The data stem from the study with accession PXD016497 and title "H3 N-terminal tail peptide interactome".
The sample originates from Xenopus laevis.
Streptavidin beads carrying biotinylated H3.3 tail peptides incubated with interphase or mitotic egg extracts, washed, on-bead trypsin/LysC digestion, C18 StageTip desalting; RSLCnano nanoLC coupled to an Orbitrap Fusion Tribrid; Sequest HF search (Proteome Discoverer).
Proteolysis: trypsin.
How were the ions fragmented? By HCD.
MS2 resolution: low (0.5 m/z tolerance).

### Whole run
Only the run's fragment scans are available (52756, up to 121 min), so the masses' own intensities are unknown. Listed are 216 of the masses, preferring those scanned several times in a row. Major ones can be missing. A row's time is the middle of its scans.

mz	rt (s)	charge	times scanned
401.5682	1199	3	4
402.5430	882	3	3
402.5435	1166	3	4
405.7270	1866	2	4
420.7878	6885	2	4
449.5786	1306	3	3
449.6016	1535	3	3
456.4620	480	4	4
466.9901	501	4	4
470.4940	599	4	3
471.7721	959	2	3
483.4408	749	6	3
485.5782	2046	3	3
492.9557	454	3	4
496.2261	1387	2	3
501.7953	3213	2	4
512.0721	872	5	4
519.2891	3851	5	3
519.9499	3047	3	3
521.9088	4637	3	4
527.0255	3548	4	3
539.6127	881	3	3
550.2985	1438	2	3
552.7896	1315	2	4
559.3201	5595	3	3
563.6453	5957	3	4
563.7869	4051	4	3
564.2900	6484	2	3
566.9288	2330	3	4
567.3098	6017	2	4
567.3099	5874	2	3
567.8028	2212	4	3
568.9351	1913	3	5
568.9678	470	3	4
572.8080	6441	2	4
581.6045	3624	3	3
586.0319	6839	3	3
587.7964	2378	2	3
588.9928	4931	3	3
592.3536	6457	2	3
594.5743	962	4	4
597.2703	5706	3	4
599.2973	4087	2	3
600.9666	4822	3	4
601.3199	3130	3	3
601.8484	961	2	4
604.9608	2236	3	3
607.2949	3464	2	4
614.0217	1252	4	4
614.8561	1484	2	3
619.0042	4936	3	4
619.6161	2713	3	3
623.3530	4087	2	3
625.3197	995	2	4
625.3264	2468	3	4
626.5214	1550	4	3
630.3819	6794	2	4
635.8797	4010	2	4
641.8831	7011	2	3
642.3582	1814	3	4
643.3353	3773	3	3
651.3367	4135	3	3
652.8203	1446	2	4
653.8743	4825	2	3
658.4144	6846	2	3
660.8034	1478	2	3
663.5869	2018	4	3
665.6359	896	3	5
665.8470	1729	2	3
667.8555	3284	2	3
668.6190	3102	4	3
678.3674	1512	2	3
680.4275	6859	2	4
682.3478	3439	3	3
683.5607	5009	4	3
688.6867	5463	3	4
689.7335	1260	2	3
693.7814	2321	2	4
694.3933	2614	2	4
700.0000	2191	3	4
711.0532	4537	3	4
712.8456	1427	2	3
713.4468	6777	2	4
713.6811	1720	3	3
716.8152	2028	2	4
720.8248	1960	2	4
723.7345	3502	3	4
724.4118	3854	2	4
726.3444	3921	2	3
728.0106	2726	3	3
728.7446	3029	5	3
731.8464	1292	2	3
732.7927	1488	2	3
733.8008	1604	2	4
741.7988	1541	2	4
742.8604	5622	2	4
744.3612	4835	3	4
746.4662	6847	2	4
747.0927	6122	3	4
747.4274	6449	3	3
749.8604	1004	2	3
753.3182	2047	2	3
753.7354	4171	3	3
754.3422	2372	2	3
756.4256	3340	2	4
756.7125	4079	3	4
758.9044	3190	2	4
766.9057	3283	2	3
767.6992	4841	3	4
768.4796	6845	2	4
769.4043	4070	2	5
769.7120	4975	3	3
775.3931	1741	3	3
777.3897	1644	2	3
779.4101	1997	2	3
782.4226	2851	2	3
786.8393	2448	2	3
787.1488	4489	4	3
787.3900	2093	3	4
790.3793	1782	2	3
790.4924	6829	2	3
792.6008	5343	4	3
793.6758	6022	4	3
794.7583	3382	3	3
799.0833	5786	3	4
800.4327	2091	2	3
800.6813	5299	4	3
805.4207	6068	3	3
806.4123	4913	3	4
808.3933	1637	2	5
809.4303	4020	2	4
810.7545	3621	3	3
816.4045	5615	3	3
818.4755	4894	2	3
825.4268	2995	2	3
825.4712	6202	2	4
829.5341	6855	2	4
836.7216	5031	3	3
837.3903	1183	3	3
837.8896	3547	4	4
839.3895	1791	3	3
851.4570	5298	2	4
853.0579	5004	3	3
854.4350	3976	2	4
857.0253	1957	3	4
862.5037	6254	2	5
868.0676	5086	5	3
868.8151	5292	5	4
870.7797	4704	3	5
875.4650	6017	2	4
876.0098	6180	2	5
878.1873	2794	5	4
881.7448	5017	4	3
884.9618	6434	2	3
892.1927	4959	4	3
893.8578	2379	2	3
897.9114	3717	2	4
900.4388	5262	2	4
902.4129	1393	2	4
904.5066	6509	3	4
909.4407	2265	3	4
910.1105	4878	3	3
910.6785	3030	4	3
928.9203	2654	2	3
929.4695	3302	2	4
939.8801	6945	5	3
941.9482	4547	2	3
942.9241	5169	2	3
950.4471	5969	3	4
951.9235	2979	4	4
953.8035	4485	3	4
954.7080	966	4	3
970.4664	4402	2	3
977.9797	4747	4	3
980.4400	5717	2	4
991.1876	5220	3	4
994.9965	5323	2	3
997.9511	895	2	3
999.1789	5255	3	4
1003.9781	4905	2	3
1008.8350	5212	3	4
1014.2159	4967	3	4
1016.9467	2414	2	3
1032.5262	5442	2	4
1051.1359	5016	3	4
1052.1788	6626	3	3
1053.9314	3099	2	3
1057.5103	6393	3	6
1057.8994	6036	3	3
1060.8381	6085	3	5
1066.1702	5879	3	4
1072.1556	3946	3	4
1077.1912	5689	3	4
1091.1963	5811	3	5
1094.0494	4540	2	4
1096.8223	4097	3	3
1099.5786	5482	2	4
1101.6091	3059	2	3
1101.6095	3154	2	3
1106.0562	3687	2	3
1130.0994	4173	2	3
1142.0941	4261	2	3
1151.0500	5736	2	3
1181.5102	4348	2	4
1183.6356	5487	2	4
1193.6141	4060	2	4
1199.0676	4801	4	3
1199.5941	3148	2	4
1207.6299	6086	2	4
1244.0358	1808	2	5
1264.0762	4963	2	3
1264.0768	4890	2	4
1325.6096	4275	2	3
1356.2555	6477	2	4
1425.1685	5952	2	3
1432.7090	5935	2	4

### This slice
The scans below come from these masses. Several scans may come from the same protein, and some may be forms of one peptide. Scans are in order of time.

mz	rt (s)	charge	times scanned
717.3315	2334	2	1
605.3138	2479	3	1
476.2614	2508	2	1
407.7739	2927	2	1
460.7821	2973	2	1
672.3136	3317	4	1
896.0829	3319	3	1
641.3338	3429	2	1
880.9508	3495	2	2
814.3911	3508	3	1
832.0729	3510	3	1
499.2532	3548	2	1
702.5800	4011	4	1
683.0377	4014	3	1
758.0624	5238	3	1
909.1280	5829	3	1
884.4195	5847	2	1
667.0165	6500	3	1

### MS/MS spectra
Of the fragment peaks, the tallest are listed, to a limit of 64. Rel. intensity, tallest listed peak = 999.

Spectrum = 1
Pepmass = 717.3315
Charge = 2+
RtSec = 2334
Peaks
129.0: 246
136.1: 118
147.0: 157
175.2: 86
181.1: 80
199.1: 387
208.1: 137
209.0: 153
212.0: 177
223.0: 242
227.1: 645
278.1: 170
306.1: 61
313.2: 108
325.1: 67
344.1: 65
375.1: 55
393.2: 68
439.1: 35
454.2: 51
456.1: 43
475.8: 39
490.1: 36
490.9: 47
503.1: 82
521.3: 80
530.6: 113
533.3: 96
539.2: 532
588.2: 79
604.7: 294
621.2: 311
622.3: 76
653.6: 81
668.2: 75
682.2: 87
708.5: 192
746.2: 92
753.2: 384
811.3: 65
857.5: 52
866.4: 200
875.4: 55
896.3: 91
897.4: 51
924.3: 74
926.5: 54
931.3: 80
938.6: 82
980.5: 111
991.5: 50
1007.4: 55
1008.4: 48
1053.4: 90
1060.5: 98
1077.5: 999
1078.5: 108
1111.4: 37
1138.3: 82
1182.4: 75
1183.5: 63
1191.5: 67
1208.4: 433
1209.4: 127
Possible identities:
#1 QPPSQFQPMDMK (0.99)
Identified fragments:
m/z 147.0: y1
m/z 278.1: y2
m/z 621.2: y5
m/z 896.3: y7
m/z 1111.4: y9
m/z 1208.4: y10
m/z 604.7: y10^2
m/z 653.6: y11^2
m/z 129.0: y1-H2O
m/z 1007.4: y8-NH3
m/z 1191.5: y10-NH3
m/z 208.1: b2-H2O
m/z 209.0: b2-NH3
m/z 306.1: b3-NH3
m/z 521.3: b5-NH3
m/z 668.2: b6-NH3
m/z 708.5: precursor-H2O^2
m/z 622.3: y5 13C
m/z 897.4: y7 13C
m/z 1209.4: y10 13C

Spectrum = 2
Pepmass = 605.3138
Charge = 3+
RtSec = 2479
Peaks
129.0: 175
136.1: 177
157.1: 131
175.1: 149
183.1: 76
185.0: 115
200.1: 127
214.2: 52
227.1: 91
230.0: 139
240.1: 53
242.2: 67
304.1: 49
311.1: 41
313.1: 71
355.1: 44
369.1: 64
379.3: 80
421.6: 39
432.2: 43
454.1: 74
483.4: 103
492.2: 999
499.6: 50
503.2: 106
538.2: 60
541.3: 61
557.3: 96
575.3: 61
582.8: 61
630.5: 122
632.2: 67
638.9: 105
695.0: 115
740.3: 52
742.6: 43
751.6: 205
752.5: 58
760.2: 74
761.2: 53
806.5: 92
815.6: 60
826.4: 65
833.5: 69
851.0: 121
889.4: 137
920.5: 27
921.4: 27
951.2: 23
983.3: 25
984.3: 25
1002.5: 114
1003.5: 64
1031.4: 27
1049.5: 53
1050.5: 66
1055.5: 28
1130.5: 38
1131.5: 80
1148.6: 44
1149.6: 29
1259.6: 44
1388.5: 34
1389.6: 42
Possible identities:
#1 IAQLEEQLEQEAKER (0.99)
Identified fragments:
m/z 175.1: y1
m/z 304.1: y2
m/z 432.2: y3
m/z 503.2: y4
m/z 632.2: y5
m/z 760.2: y6
m/z 889.4: y7
m/z 1002.5: y8
m/z 1130.5: y9
m/z 1259.6: y10
m/z 630.5: y10^2
m/z 1388.5: y11
m/z 695.0: y11^2
m/z 751.6: y12^2
m/z 815.6: y13^2
m/z 851.0: y14^2
m/z 185.0: b2
m/z 313.1: b3
m/z 806.5: y13-H2O^2
m/z 454.1: b8-H2O^2
m/z 582.8: b10-H2O^2
m/z 157.1: a2 or y1-H2O
m/z 1003.5: y8 13C

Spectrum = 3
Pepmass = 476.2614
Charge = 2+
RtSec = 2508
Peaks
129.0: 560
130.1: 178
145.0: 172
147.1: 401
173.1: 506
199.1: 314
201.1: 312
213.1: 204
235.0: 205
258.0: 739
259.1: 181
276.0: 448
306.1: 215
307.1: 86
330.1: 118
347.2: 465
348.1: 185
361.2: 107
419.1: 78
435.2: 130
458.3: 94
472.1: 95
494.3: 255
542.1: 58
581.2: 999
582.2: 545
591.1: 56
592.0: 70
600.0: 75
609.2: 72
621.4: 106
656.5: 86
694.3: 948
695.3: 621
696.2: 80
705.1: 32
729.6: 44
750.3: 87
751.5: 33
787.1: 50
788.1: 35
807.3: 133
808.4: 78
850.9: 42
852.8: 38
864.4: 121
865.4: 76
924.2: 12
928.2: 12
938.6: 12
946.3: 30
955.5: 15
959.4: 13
Possible identities:
#1 SGLISFAEK (0.99)
Identified fragments:
m/z 147.1: y1
m/z 276.0: y2
m/z 347.2: y3
m/z 494.3: y4
m/z 581.2: y5
m/z 694.3: y6
m/z 807.3: y7
m/z 864.4: y8
m/z 145.0: b2
m/z 258.0: b3
m/z 458.3: b5
m/z 129.0: y1-H2O
m/z 330.1: y3-NH3
m/z 808.4: y7 13C
m/z 865.4: y8 13C

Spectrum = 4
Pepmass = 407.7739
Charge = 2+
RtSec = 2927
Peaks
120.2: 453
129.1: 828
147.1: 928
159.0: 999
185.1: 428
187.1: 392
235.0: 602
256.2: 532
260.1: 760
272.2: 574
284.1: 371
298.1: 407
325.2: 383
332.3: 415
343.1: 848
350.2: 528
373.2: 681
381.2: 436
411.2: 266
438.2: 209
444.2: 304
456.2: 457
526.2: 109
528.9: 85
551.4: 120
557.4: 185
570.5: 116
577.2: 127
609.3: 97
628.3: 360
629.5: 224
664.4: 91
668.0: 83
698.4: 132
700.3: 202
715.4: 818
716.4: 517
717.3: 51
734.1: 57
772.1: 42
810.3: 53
Possible identities:
#1 VSALALLK (0.99)
Identified fragments:
m/z 147.1: y1
m/z 260.1: y2
m/z 373.2: y3
m/z 444.2: y4
m/z 557.4: y5
m/z 628.3: y6
m/z 715.4: y7
m/z 187.1: b2
m/z 129.1: y1-H2O
m/z 698.4: y7-NH3
m/z 159.0: a2

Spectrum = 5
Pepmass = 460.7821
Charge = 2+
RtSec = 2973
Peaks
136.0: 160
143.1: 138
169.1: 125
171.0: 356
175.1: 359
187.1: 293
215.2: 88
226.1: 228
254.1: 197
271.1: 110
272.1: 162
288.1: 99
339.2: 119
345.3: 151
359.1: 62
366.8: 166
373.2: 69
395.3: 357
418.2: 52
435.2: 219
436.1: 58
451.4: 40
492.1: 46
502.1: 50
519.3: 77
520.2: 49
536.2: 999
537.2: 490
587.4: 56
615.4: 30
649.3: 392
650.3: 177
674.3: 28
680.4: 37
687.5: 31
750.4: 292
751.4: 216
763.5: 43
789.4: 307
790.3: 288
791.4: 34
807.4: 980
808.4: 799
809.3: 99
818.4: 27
Possible identities:
#1 IGTITFIR (0.99)
Identified fragments:
m/z 175.1: y1
m/z 288.1: y2
m/z 435.2: y3
m/z 536.2: y4
m/z 649.3: y5
m/z 750.4: y6
m/z 807.4: y7
m/z 171.0: b2
m/z 272.1: b3
m/z 271.1: y2-NH3
m/z 418.2: y3-NH3
m/z 519.3: y4-NH3
m/z 366.8: y6-H2O^2
m/z 254.1: b3-H2O
m/z 615.4: b6-H2O
m/z 143.1: a2
m/z 436.1: y3 13C
m/z 650.3: y5 13C

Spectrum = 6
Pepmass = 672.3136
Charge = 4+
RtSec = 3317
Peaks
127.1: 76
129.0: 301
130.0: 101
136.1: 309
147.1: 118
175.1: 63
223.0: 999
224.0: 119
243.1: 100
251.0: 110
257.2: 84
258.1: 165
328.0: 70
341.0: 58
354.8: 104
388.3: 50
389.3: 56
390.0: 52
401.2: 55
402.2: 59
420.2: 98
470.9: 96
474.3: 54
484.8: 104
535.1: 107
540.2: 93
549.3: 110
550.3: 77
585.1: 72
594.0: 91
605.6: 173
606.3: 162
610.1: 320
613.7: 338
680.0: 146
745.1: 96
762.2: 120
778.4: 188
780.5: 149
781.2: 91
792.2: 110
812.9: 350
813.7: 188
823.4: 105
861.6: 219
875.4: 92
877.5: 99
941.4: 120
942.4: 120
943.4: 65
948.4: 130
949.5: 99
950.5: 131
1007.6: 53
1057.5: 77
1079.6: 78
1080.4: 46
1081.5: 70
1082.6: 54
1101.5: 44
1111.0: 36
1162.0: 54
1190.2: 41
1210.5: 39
Possible identities:
#1 SYPGVMHSTNQEEM[+15.9949]MAVKDFLQK (0.65)
#2 SYPGVM[+15.9949]HSTNQEEMMAVKDFLQK (0.30)
Identified fragments for the leading candidate:
m/z 147.1: y1
m/z 388.3: y3
m/z 535.1: y4
m/z 778.4: y6
m/z 877.5: y7
m/z 948.4: y8
m/z 1079.6: y9
m/z 540.2: y9^2
m/z 613.7: y10^2
m/z 610.1: y15^3
m/z 780.5: y20^3
m/z 812.9: y21^3
m/z 251.0: b2
m/z 129.0: y1-H2O
m/z 257.2: y2-H2O
m/z 258.1: y2-NH3
m/z 942.4: b9-H2O
m/z 1057.5: b10-NH3
m/z 223.0: a2
m/z 136.1: imm(Y)
m/z 943.4: b9-H2O 13C
m/z 949.5: y8 13C
m/z 1080.4: y9 13C

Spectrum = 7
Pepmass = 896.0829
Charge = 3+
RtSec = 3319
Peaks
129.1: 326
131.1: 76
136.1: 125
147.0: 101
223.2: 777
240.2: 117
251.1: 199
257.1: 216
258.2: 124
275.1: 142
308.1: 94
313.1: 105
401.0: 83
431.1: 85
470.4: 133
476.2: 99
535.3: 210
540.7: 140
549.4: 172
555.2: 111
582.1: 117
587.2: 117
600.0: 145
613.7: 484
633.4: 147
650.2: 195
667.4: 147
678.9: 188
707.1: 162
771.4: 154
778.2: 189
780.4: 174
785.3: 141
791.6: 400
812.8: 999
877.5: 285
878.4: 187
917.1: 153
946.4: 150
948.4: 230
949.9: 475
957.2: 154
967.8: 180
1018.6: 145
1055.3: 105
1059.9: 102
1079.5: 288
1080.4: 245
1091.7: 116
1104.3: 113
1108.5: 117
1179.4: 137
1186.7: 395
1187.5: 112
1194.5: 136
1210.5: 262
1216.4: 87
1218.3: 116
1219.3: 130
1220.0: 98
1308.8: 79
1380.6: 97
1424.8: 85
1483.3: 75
Possible identities:
#1 SYPGVM[+15.9949]HSTNQEEMMAVKDFLQK (0.98)
Identified fragments:
m/z 147.0: y1
m/z 275.1: y2
m/z 535.3: y4
m/z 650.2: y5
m/z 778.2: y6
m/z 877.5: y7
m/z 948.4: y8
m/z 1079.5: y9
m/z 1210.5: y10
m/z 949.9: y16^2
m/z 1018.6: y17^2
m/z 1091.7: y18^2
m/z 780.4: y20^3
m/z 812.8: y21^3
m/z 251.1: b2
m/z 129.1: y1-H2O
m/z 257.1: y2-H2O
m/z 223.2: a2
m/z 1218.3: b11 or y21^2
m/z 136.1: imm(Y)
m/z 878.4: y7 13C
m/z 1080.4: y9 13C

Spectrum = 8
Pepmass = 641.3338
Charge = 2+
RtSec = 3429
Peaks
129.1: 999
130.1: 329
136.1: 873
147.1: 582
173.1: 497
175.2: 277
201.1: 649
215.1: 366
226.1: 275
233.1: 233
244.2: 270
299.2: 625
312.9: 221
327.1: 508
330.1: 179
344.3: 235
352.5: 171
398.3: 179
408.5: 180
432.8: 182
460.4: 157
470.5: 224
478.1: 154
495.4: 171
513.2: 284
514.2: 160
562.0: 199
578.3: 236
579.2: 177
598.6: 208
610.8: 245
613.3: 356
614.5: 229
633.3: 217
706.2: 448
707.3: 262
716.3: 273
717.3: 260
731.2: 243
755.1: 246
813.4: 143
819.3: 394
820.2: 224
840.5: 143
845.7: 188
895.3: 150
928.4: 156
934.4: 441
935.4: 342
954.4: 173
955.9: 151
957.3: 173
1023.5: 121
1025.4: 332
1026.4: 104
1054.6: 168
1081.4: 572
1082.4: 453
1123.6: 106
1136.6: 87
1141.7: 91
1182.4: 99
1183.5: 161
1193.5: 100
Possible identities:
#1 VTFDLQQQFR (0.98)
Identified fragments:
m/z 175.2: y1
m/z 578.3: y4
m/z 706.2: y5
m/z 819.3: y6
m/z 934.4: y7
m/z 1081.4: y8
m/z 1182.4: y9
m/z 201.1: b2
m/z 330.1: b3-H2O
m/z 173.1: a2
m/z 707.3: y5 13C
m/z 820.2: y6 13C
m/z 1082.4: y8 13C

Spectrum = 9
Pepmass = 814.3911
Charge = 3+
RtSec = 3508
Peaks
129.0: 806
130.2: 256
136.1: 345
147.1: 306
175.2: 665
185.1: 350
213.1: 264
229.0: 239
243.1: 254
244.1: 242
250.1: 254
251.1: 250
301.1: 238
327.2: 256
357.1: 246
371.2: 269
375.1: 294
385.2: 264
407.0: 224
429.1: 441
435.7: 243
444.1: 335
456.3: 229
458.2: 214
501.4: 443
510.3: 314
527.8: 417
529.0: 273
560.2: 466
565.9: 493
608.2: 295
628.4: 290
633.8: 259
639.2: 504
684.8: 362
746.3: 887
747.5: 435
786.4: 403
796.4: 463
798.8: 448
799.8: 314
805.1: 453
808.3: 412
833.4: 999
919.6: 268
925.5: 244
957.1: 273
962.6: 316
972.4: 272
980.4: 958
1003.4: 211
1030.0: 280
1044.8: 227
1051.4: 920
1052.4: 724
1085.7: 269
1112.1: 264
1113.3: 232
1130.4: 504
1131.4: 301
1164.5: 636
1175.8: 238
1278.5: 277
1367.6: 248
Possible identities:
#1 KVEEDDTANQFIAFSGEGQSLR (0.99)
Identified fragments:
m/z 175.2: y1
m/z 375.1: y3
m/z 560.2: y5
m/z 746.3: y7
m/z 833.4: y8
m/z 980.4: y9
m/z 1051.4: y10
m/z 1164.5: y11
m/z 357.1: b3
m/z 301.1: b5^2
m/z 1130.4: b10
m/z 565.9: b10^2
m/z 639.2: b11^2
m/z 805.1: b14^2
m/z 458.2: a4
m/z 808.3: precursor-H2O^3
m/z 1052.4: y10 13C
m/z 1131.4: b10 13C

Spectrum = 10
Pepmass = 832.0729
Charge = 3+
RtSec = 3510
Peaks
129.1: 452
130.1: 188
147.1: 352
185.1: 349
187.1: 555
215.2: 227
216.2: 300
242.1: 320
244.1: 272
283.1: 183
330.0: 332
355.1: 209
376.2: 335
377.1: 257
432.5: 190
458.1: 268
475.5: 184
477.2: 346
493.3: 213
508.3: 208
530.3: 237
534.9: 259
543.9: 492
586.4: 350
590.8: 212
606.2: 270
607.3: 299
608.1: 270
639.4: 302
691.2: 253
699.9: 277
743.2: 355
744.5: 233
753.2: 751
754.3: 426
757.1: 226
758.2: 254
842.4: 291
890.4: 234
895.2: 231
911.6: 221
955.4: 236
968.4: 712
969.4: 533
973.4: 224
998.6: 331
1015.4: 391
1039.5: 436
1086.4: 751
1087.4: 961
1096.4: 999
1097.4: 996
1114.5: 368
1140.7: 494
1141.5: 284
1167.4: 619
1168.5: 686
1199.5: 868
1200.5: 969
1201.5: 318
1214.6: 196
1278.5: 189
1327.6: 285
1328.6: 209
Possible identities:
#1 LTDLDDRADALQAGASQFETSAAK (0.90)
#2 LSELDDRADALQAGASQFETSAAK (0.10)
Identified fragments for the leading candidate:
m/z 147.1: y1
m/z 376.2: y4
m/z 477.2: y5
m/z 606.2: y6
m/z 753.2: y7
m/z 968.4: y9
m/z 1039.5: y10
m/z 1096.4: y11
m/z 1167.4: y12
m/z 911.6: y18^2
m/z 1140.7: y22^2
m/z 215.2: b2
m/z 330.0: b3
m/z 1015.4: b9
m/z 508.3: b9^2
m/z 1086.4: b10
m/z 543.9: b10^2
m/z 1199.5: b11
m/z 1327.6: b12
m/z 699.9: b13^2
m/z 129.1: y1-H2O
m/z 1278.5: y13-NH3
m/z 187.1: a2
m/z 691.2: b13-NH3^2 or b13-H2O^2
m/z 754.3: y7 13C
m/z 969.4: y9 13C
m/z 1328.6: b12 13C

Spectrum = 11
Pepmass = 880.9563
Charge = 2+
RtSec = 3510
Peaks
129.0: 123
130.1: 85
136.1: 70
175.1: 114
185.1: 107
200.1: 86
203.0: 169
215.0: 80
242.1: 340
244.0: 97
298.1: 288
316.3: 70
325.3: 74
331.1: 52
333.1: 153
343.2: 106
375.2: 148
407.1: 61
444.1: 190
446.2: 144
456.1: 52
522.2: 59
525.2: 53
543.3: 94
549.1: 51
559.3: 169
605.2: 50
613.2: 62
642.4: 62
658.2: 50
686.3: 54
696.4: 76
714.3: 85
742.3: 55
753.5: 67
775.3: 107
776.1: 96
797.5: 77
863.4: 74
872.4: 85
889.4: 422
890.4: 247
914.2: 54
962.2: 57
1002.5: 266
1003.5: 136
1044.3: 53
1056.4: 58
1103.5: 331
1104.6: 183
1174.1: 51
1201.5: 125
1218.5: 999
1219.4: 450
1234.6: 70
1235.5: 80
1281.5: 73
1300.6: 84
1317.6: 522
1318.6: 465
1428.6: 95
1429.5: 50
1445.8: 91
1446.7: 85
Possible identities:
#1 TTLQVDTLNSELAAER (0.99)
Identified fragments:
m/z 175.1: y1
m/z 375.2: y3
m/z 446.2: y4
m/z 559.3: y5
m/z 775.3: y7
m/z 889.4: y8
m/z 1002.5: y9
m/z 1103.5: y10
m/z 1218.5: y11
m/z 1317.6: y12
m/z 1445.8: y13
m/z 203.0: b2
m/z 316.3: b3
m/z 444.1: b4
m/z 543.3: b5
m/z 658.2: b6
m/z 1201.5: y11-NH3
m/z 1300.6: y12-NH3
m/z 1428.6: y13-NH3
m/z 714.3: y13-H2O^2
m/z 185.1: b2-H2O
m/z 298.1: b3-H2O
m/z 525.2: b5-H2O
m/z 742.3: b7-NH3
m/z 1056.4: b10-NH3
m/z 890.4: y8 13C
m/z 1003.5: y9 13C
m/z 1104.6: y10 13C
m/z 1219.4: y11 13C
m/z 1318.6: y12 13C
m/z 1429.5: y13-NH3 13C
m/z 1446.7: y13 13C

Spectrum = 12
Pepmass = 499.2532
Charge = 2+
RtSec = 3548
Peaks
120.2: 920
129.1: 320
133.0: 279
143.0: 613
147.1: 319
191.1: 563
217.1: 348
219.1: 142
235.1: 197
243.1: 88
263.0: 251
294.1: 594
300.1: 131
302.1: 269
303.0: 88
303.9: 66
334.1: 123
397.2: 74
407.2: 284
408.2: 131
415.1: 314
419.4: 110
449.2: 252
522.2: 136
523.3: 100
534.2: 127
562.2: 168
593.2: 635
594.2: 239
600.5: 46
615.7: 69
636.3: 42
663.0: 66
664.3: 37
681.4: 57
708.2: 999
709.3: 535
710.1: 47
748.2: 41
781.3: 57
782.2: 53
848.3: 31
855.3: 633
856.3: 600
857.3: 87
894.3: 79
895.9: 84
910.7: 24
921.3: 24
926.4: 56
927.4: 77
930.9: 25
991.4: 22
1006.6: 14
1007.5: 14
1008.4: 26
Possible identities:
#1 AAFDADLFK (0.99)
Identified fragments:
m/z 147.1: y1
m/z 294.1: y2
m/z 407.2: y3
m/z 522.2: y4
m/z 593.2: y5
m/z 708.2: y6
m/z 855.3: y7
m/z 926.4: y8
m/z 143.0: b2
m/z 129.1: y1-H2O
m/z 419.4: y7-H2O^2
m/z 120.2: imm(F)
m/z 594.2: y5 13C
m/z 709.3: y6 13C

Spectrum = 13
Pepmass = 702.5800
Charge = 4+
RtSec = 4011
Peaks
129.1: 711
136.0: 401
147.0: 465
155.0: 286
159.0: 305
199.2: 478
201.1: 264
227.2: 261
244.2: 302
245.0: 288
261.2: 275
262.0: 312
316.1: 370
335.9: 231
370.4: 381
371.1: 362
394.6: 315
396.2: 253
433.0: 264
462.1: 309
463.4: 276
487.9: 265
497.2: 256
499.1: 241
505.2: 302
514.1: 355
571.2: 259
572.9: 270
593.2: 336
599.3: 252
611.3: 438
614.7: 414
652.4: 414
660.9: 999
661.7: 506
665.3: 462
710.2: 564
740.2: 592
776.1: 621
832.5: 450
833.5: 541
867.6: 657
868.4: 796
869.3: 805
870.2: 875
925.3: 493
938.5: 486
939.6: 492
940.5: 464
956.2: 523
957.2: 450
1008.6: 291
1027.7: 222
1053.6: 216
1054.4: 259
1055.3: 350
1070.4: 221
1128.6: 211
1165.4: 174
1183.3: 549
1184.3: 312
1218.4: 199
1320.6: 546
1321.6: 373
Possible identities:
#1 EAGTRNEESVALMVHEEFGQMSLDK (0.99)
Identified fragments:
m/z 147.0: y1
m/z 262.0: y2
m/z 462.1: y4
m/z 593.2: y5
m/z 925.3: y8
m/z 463.4: y8^2
m/z 1054.4: y9
m/z 1183.3: y10
m/z 1320.6: y11
m/z 660.9: y11^2
m/z 710.2: y12^2
m/z 776.1: y13^2
m/z 832.5: y14^2
m/z 867.6: y15^2
m/z 201.1: b2
m/z 487.9: b9^2
m/z 572.9: b11^2
m/z 129.1: y1-H2O
m/z 1165.4: y10-H2O
m/z 497.2: b5-H2O
m/z 1184.3: y10 13C
m/z 1321.6: y11 13C

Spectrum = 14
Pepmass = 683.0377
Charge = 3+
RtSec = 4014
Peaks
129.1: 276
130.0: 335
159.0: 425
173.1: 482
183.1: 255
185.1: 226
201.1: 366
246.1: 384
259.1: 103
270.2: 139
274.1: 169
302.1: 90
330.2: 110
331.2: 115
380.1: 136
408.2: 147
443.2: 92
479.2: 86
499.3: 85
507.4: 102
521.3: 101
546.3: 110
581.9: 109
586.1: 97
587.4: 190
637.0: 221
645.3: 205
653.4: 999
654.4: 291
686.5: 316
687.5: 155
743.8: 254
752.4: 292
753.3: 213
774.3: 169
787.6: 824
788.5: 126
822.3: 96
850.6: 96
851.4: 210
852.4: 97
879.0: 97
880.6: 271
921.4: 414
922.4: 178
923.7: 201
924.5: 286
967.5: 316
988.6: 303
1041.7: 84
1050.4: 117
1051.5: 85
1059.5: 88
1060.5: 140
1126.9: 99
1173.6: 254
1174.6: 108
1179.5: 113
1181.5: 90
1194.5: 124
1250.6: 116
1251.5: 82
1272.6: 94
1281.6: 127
Possible identities:
#1 ISSWSDVVNAHVVPGPGVVK (0.99)
Identified fragments:
m/z 246.1: y2
m/z 499.3: y5
m/z 653.4: y7
m/z 752.4: y8
m/z 851.4: y9
m/z 988.6: y10
m/z 1173.6: y12
m/z 1272.6: y13
m/z 637.0: y13^2
m/z 686.5: y14^2
m/z 743.8: y15^2
m/z 787.6: y16^2
m/z 880.6: y17^2
m/z 924.5: y18^2
m/z 967.5: y19^2
m/z 201.1: b2
m/z 130.0: y1-NH3
m/z 183.1: b2-H2O
m/z 173.1: a2
m/z 521.3: b10-H2O^2 or y11-H2O^2
m/z 587.4: y12^2 or y17^3
m/z 1059.5: b10 or y11
m/z 159.0: imm(W)
m/z 654.4: y7 13C
m/z 852.4: y9 13C
m/z 1174.6: y12 13C

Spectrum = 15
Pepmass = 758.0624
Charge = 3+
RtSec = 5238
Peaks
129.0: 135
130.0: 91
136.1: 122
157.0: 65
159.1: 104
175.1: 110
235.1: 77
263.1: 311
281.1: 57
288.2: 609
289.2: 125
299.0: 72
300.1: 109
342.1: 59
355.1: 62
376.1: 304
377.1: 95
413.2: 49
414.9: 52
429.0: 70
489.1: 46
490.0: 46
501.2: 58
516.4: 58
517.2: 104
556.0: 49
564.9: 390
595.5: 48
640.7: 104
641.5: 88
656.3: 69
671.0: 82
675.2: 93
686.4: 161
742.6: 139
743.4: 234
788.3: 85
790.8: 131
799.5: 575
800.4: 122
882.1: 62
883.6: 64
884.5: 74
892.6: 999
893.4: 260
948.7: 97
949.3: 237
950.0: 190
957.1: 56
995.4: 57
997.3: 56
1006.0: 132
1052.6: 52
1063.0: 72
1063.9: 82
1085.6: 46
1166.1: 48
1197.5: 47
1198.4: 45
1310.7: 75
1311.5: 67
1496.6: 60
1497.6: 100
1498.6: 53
Possible identities:
#1 FDLLWLIQDKPDRDNDLR (0.99)
Identified fragments:
m/z 175.1: y1
m/z 288.2: y2
m/z 517.2: y4
m/z 564.9: y9^2
m/z 686.4: y11^2
m/z 799.5: y13^2
m/z 892.6: y14^2
m/z 949.3: y15^2
m/z 1006.0: y16^2
m/z 671.0: y16^3
m/z 1063.0: y17^2
m/z 263.1: b2
m/z 376.1: b3
m/z 489.1: b4
m/z 675.2: b5
m/z 157.0: y1-H2O
m/z 235.1: a2
m/z 742.6: y12^2 or b12^2
m/z 788.3: y6 or b6
m/z 790.8: y13-NH3^2 or y13-H2O^2
m/z 159.1: imm(W)
m/z 377.1: b3 13C

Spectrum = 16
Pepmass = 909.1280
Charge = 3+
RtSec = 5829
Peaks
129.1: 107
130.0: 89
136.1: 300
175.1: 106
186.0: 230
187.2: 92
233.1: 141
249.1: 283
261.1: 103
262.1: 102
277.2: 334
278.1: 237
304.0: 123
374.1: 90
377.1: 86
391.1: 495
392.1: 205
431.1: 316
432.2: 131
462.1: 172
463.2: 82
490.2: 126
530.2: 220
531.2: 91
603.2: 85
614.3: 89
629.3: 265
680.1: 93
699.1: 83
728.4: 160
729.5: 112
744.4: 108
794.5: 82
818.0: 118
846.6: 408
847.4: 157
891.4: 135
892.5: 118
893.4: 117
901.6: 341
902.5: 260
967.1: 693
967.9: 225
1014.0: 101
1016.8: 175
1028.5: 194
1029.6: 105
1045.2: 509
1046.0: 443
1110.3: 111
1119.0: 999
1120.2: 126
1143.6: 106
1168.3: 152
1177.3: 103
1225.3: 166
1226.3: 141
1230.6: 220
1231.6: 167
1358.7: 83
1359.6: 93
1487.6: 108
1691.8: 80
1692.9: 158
Possible identities:
#1 IYNVFGVIQGFEQSDHYVVVGAQR (0.99)
Identified fragments:
m/z 175.1: y1
m/z 431.1: y4
m/z 530.2: y5
m/z 629.3: y6
m/z 728.4: y7
m/z 891.4: y8
m/z 1028.5: y9
m/z 1143.6: y10
m/z 1230.6: y11
m/z 1358.7: y12
m/z 680.1: y12^2
m/z 1487.6: y13
m/z 744.4: y13^2
m/z 818.0: y14^2
m/z 1691.8: y15
m/z 846.6: y15^2
m/z 967.1: y17^2
m/z 1016.8: y18^2
m/z 1045.2: y19^2
m/z 1119.0: y20^2
m/z 1168.3: y21^2
m/z 1225.3: y22^2
m/z 277.2: b2
m/z 391.1: b3
m/z 490.2: b4
m/z 901.6: y16-H2O^2
m/z 249.1: a2
m/z 374.1: y3 or b3-NH3
m/z 136.1: imm(Y)
m/z 531.2: y5 13C
m/z 1029.6: y9 13C
m/z 1231.6: y11 13C

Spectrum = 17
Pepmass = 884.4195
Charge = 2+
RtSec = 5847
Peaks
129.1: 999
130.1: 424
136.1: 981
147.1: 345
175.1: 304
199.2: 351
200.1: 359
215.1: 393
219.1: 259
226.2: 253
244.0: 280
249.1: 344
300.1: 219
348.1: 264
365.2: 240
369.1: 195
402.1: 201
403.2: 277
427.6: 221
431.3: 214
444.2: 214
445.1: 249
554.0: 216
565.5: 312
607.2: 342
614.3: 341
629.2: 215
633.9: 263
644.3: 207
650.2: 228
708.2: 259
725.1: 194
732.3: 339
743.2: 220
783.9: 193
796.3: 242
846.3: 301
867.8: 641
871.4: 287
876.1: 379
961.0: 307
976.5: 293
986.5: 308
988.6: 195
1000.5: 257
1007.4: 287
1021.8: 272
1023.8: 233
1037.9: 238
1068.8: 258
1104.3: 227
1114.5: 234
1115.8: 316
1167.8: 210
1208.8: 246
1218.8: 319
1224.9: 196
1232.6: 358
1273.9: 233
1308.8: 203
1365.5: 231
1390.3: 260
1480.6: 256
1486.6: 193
Possible identities: no reliable match

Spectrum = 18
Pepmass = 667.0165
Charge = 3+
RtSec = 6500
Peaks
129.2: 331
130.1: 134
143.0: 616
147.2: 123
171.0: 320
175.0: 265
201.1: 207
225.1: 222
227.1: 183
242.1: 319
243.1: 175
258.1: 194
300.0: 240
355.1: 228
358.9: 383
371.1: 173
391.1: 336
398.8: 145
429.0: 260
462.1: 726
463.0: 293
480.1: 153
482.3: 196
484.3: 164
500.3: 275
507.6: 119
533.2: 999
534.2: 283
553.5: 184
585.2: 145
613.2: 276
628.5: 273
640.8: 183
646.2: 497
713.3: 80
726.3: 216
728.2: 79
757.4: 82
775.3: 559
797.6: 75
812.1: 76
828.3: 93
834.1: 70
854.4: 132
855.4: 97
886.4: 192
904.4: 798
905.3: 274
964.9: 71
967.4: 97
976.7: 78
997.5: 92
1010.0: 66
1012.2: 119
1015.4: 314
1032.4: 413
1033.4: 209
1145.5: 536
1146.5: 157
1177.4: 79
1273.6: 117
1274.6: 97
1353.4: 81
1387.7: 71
Possible identities:
#1 GLEAEILQLQEELAASER (0.99)
Identified fragments:
m/z 175.0: y1
m/z 391.1: y3
m/z 462.1: y4
m/z 533.2: y5
m/z 646.2: y6
m/z 775.3: y7
m/z 904.4: y8
m/z 1032.4: y9
m/z 1145.5: y10
m/z 1273.6: y11
m/z 171.0: b2
m/z 300.0: b3
m/z 371.1: b4
m/z 500.3: b5
m/z 613.2: b6
m/z 726.3: b7
m/z 854.4: b8
m/z 967.4: b9
m/z 484.3: b9^2
m/z 886.4: y8-H2O
m/z 1015.4: y9-NH3
m/z 507.6: y9-H2O^2
m/z 628.5: y11-H2O^2
m/z 143.0: a2
m/z 585.2: a6
m/z 463.0: y4 13C
m/z 534.2: y5 13C
m/z 905.3: y8 13C
m/z 1033.4: y9 13C
m/z 1146.5: y10 13C
m/z 1274.6: y11 13C

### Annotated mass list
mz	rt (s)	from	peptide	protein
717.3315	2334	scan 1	QPPSQFQPMDMK	mcm7-b
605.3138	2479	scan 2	IAQLEEQLEQEAKER	myh10.S
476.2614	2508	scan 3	SGLISFAEK	tfrc.L
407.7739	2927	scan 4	VSALALLK	cops5
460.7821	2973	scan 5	IGTITFIR	ufd1.L
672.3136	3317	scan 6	SYPGVMHSTNQEEM[+15.9949]MAVKDFLQK (site uncertain)	lypla2.S
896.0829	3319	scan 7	SYPGVM[+15.9949]HSTNQEEMMAVKDFLQK	lypla2.S
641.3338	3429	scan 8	VTFDLQQQFR	tfrc.L
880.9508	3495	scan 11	TTLQVDTLNSELAAER	myh10.S
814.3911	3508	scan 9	KVEEDDTANQFIAFSGEGQSLR	ufd1.L
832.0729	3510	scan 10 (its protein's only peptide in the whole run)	LTDLDDRADALQAGASQFETSAAK	V-SNARE coiled-coil homology domain-containing protein (A0A974CCN6) (rests on one peptide)
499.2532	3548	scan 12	AAFDADLFK	tfrc.L
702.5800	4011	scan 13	EAGTRNEESVALMVHEEFGQMSLDK	tfrc.L
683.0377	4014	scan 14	ISSWSDVVNAHVVPGPGVVK	umps.L
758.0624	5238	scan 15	FDLLWLIQDKPDRDNDLR	mcm7-b
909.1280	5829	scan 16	IYNVFGVIQGFEQSDHYVVVGAQR	tfrc.L
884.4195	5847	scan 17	unassigned	-
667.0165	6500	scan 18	GLEAEILQLQEELAASER	myh10.S

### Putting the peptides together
- Scans 1 and 15: 2 peptides of DNA replication licensing factor mcm7-B (mcm7-b, Q7ZXB1). These scans cover residues 514-531 and 545-556 of its 720 residues.
- Scans 2, 11 and 18: 3 peptides of Myosin, heavy chain 10, Non-muscle S homeolog isoform X1 (myh10.S, A0A1L8EN71). These scans cover residues 1700-1717, 1778-1793 and 1839-1853 of its 1993 residues.
- Scans 3, 8, 12, 13 and 16: 5 peptides of Transferrin receptor protein 1 (tfrc.L, A0A1L8G9X7). These scans cover residues 163-187, 265-273, 397-420, 636-645 and 739-747 of its 775 residues.
- Scans 5 and 9: 2 peptides of Ubiquitin recognition factor in ER-associated degradation protein 1 (ufd1.L, Q6INJ6). These scans cover residues 265-272 and 280-301 of its 307 residues.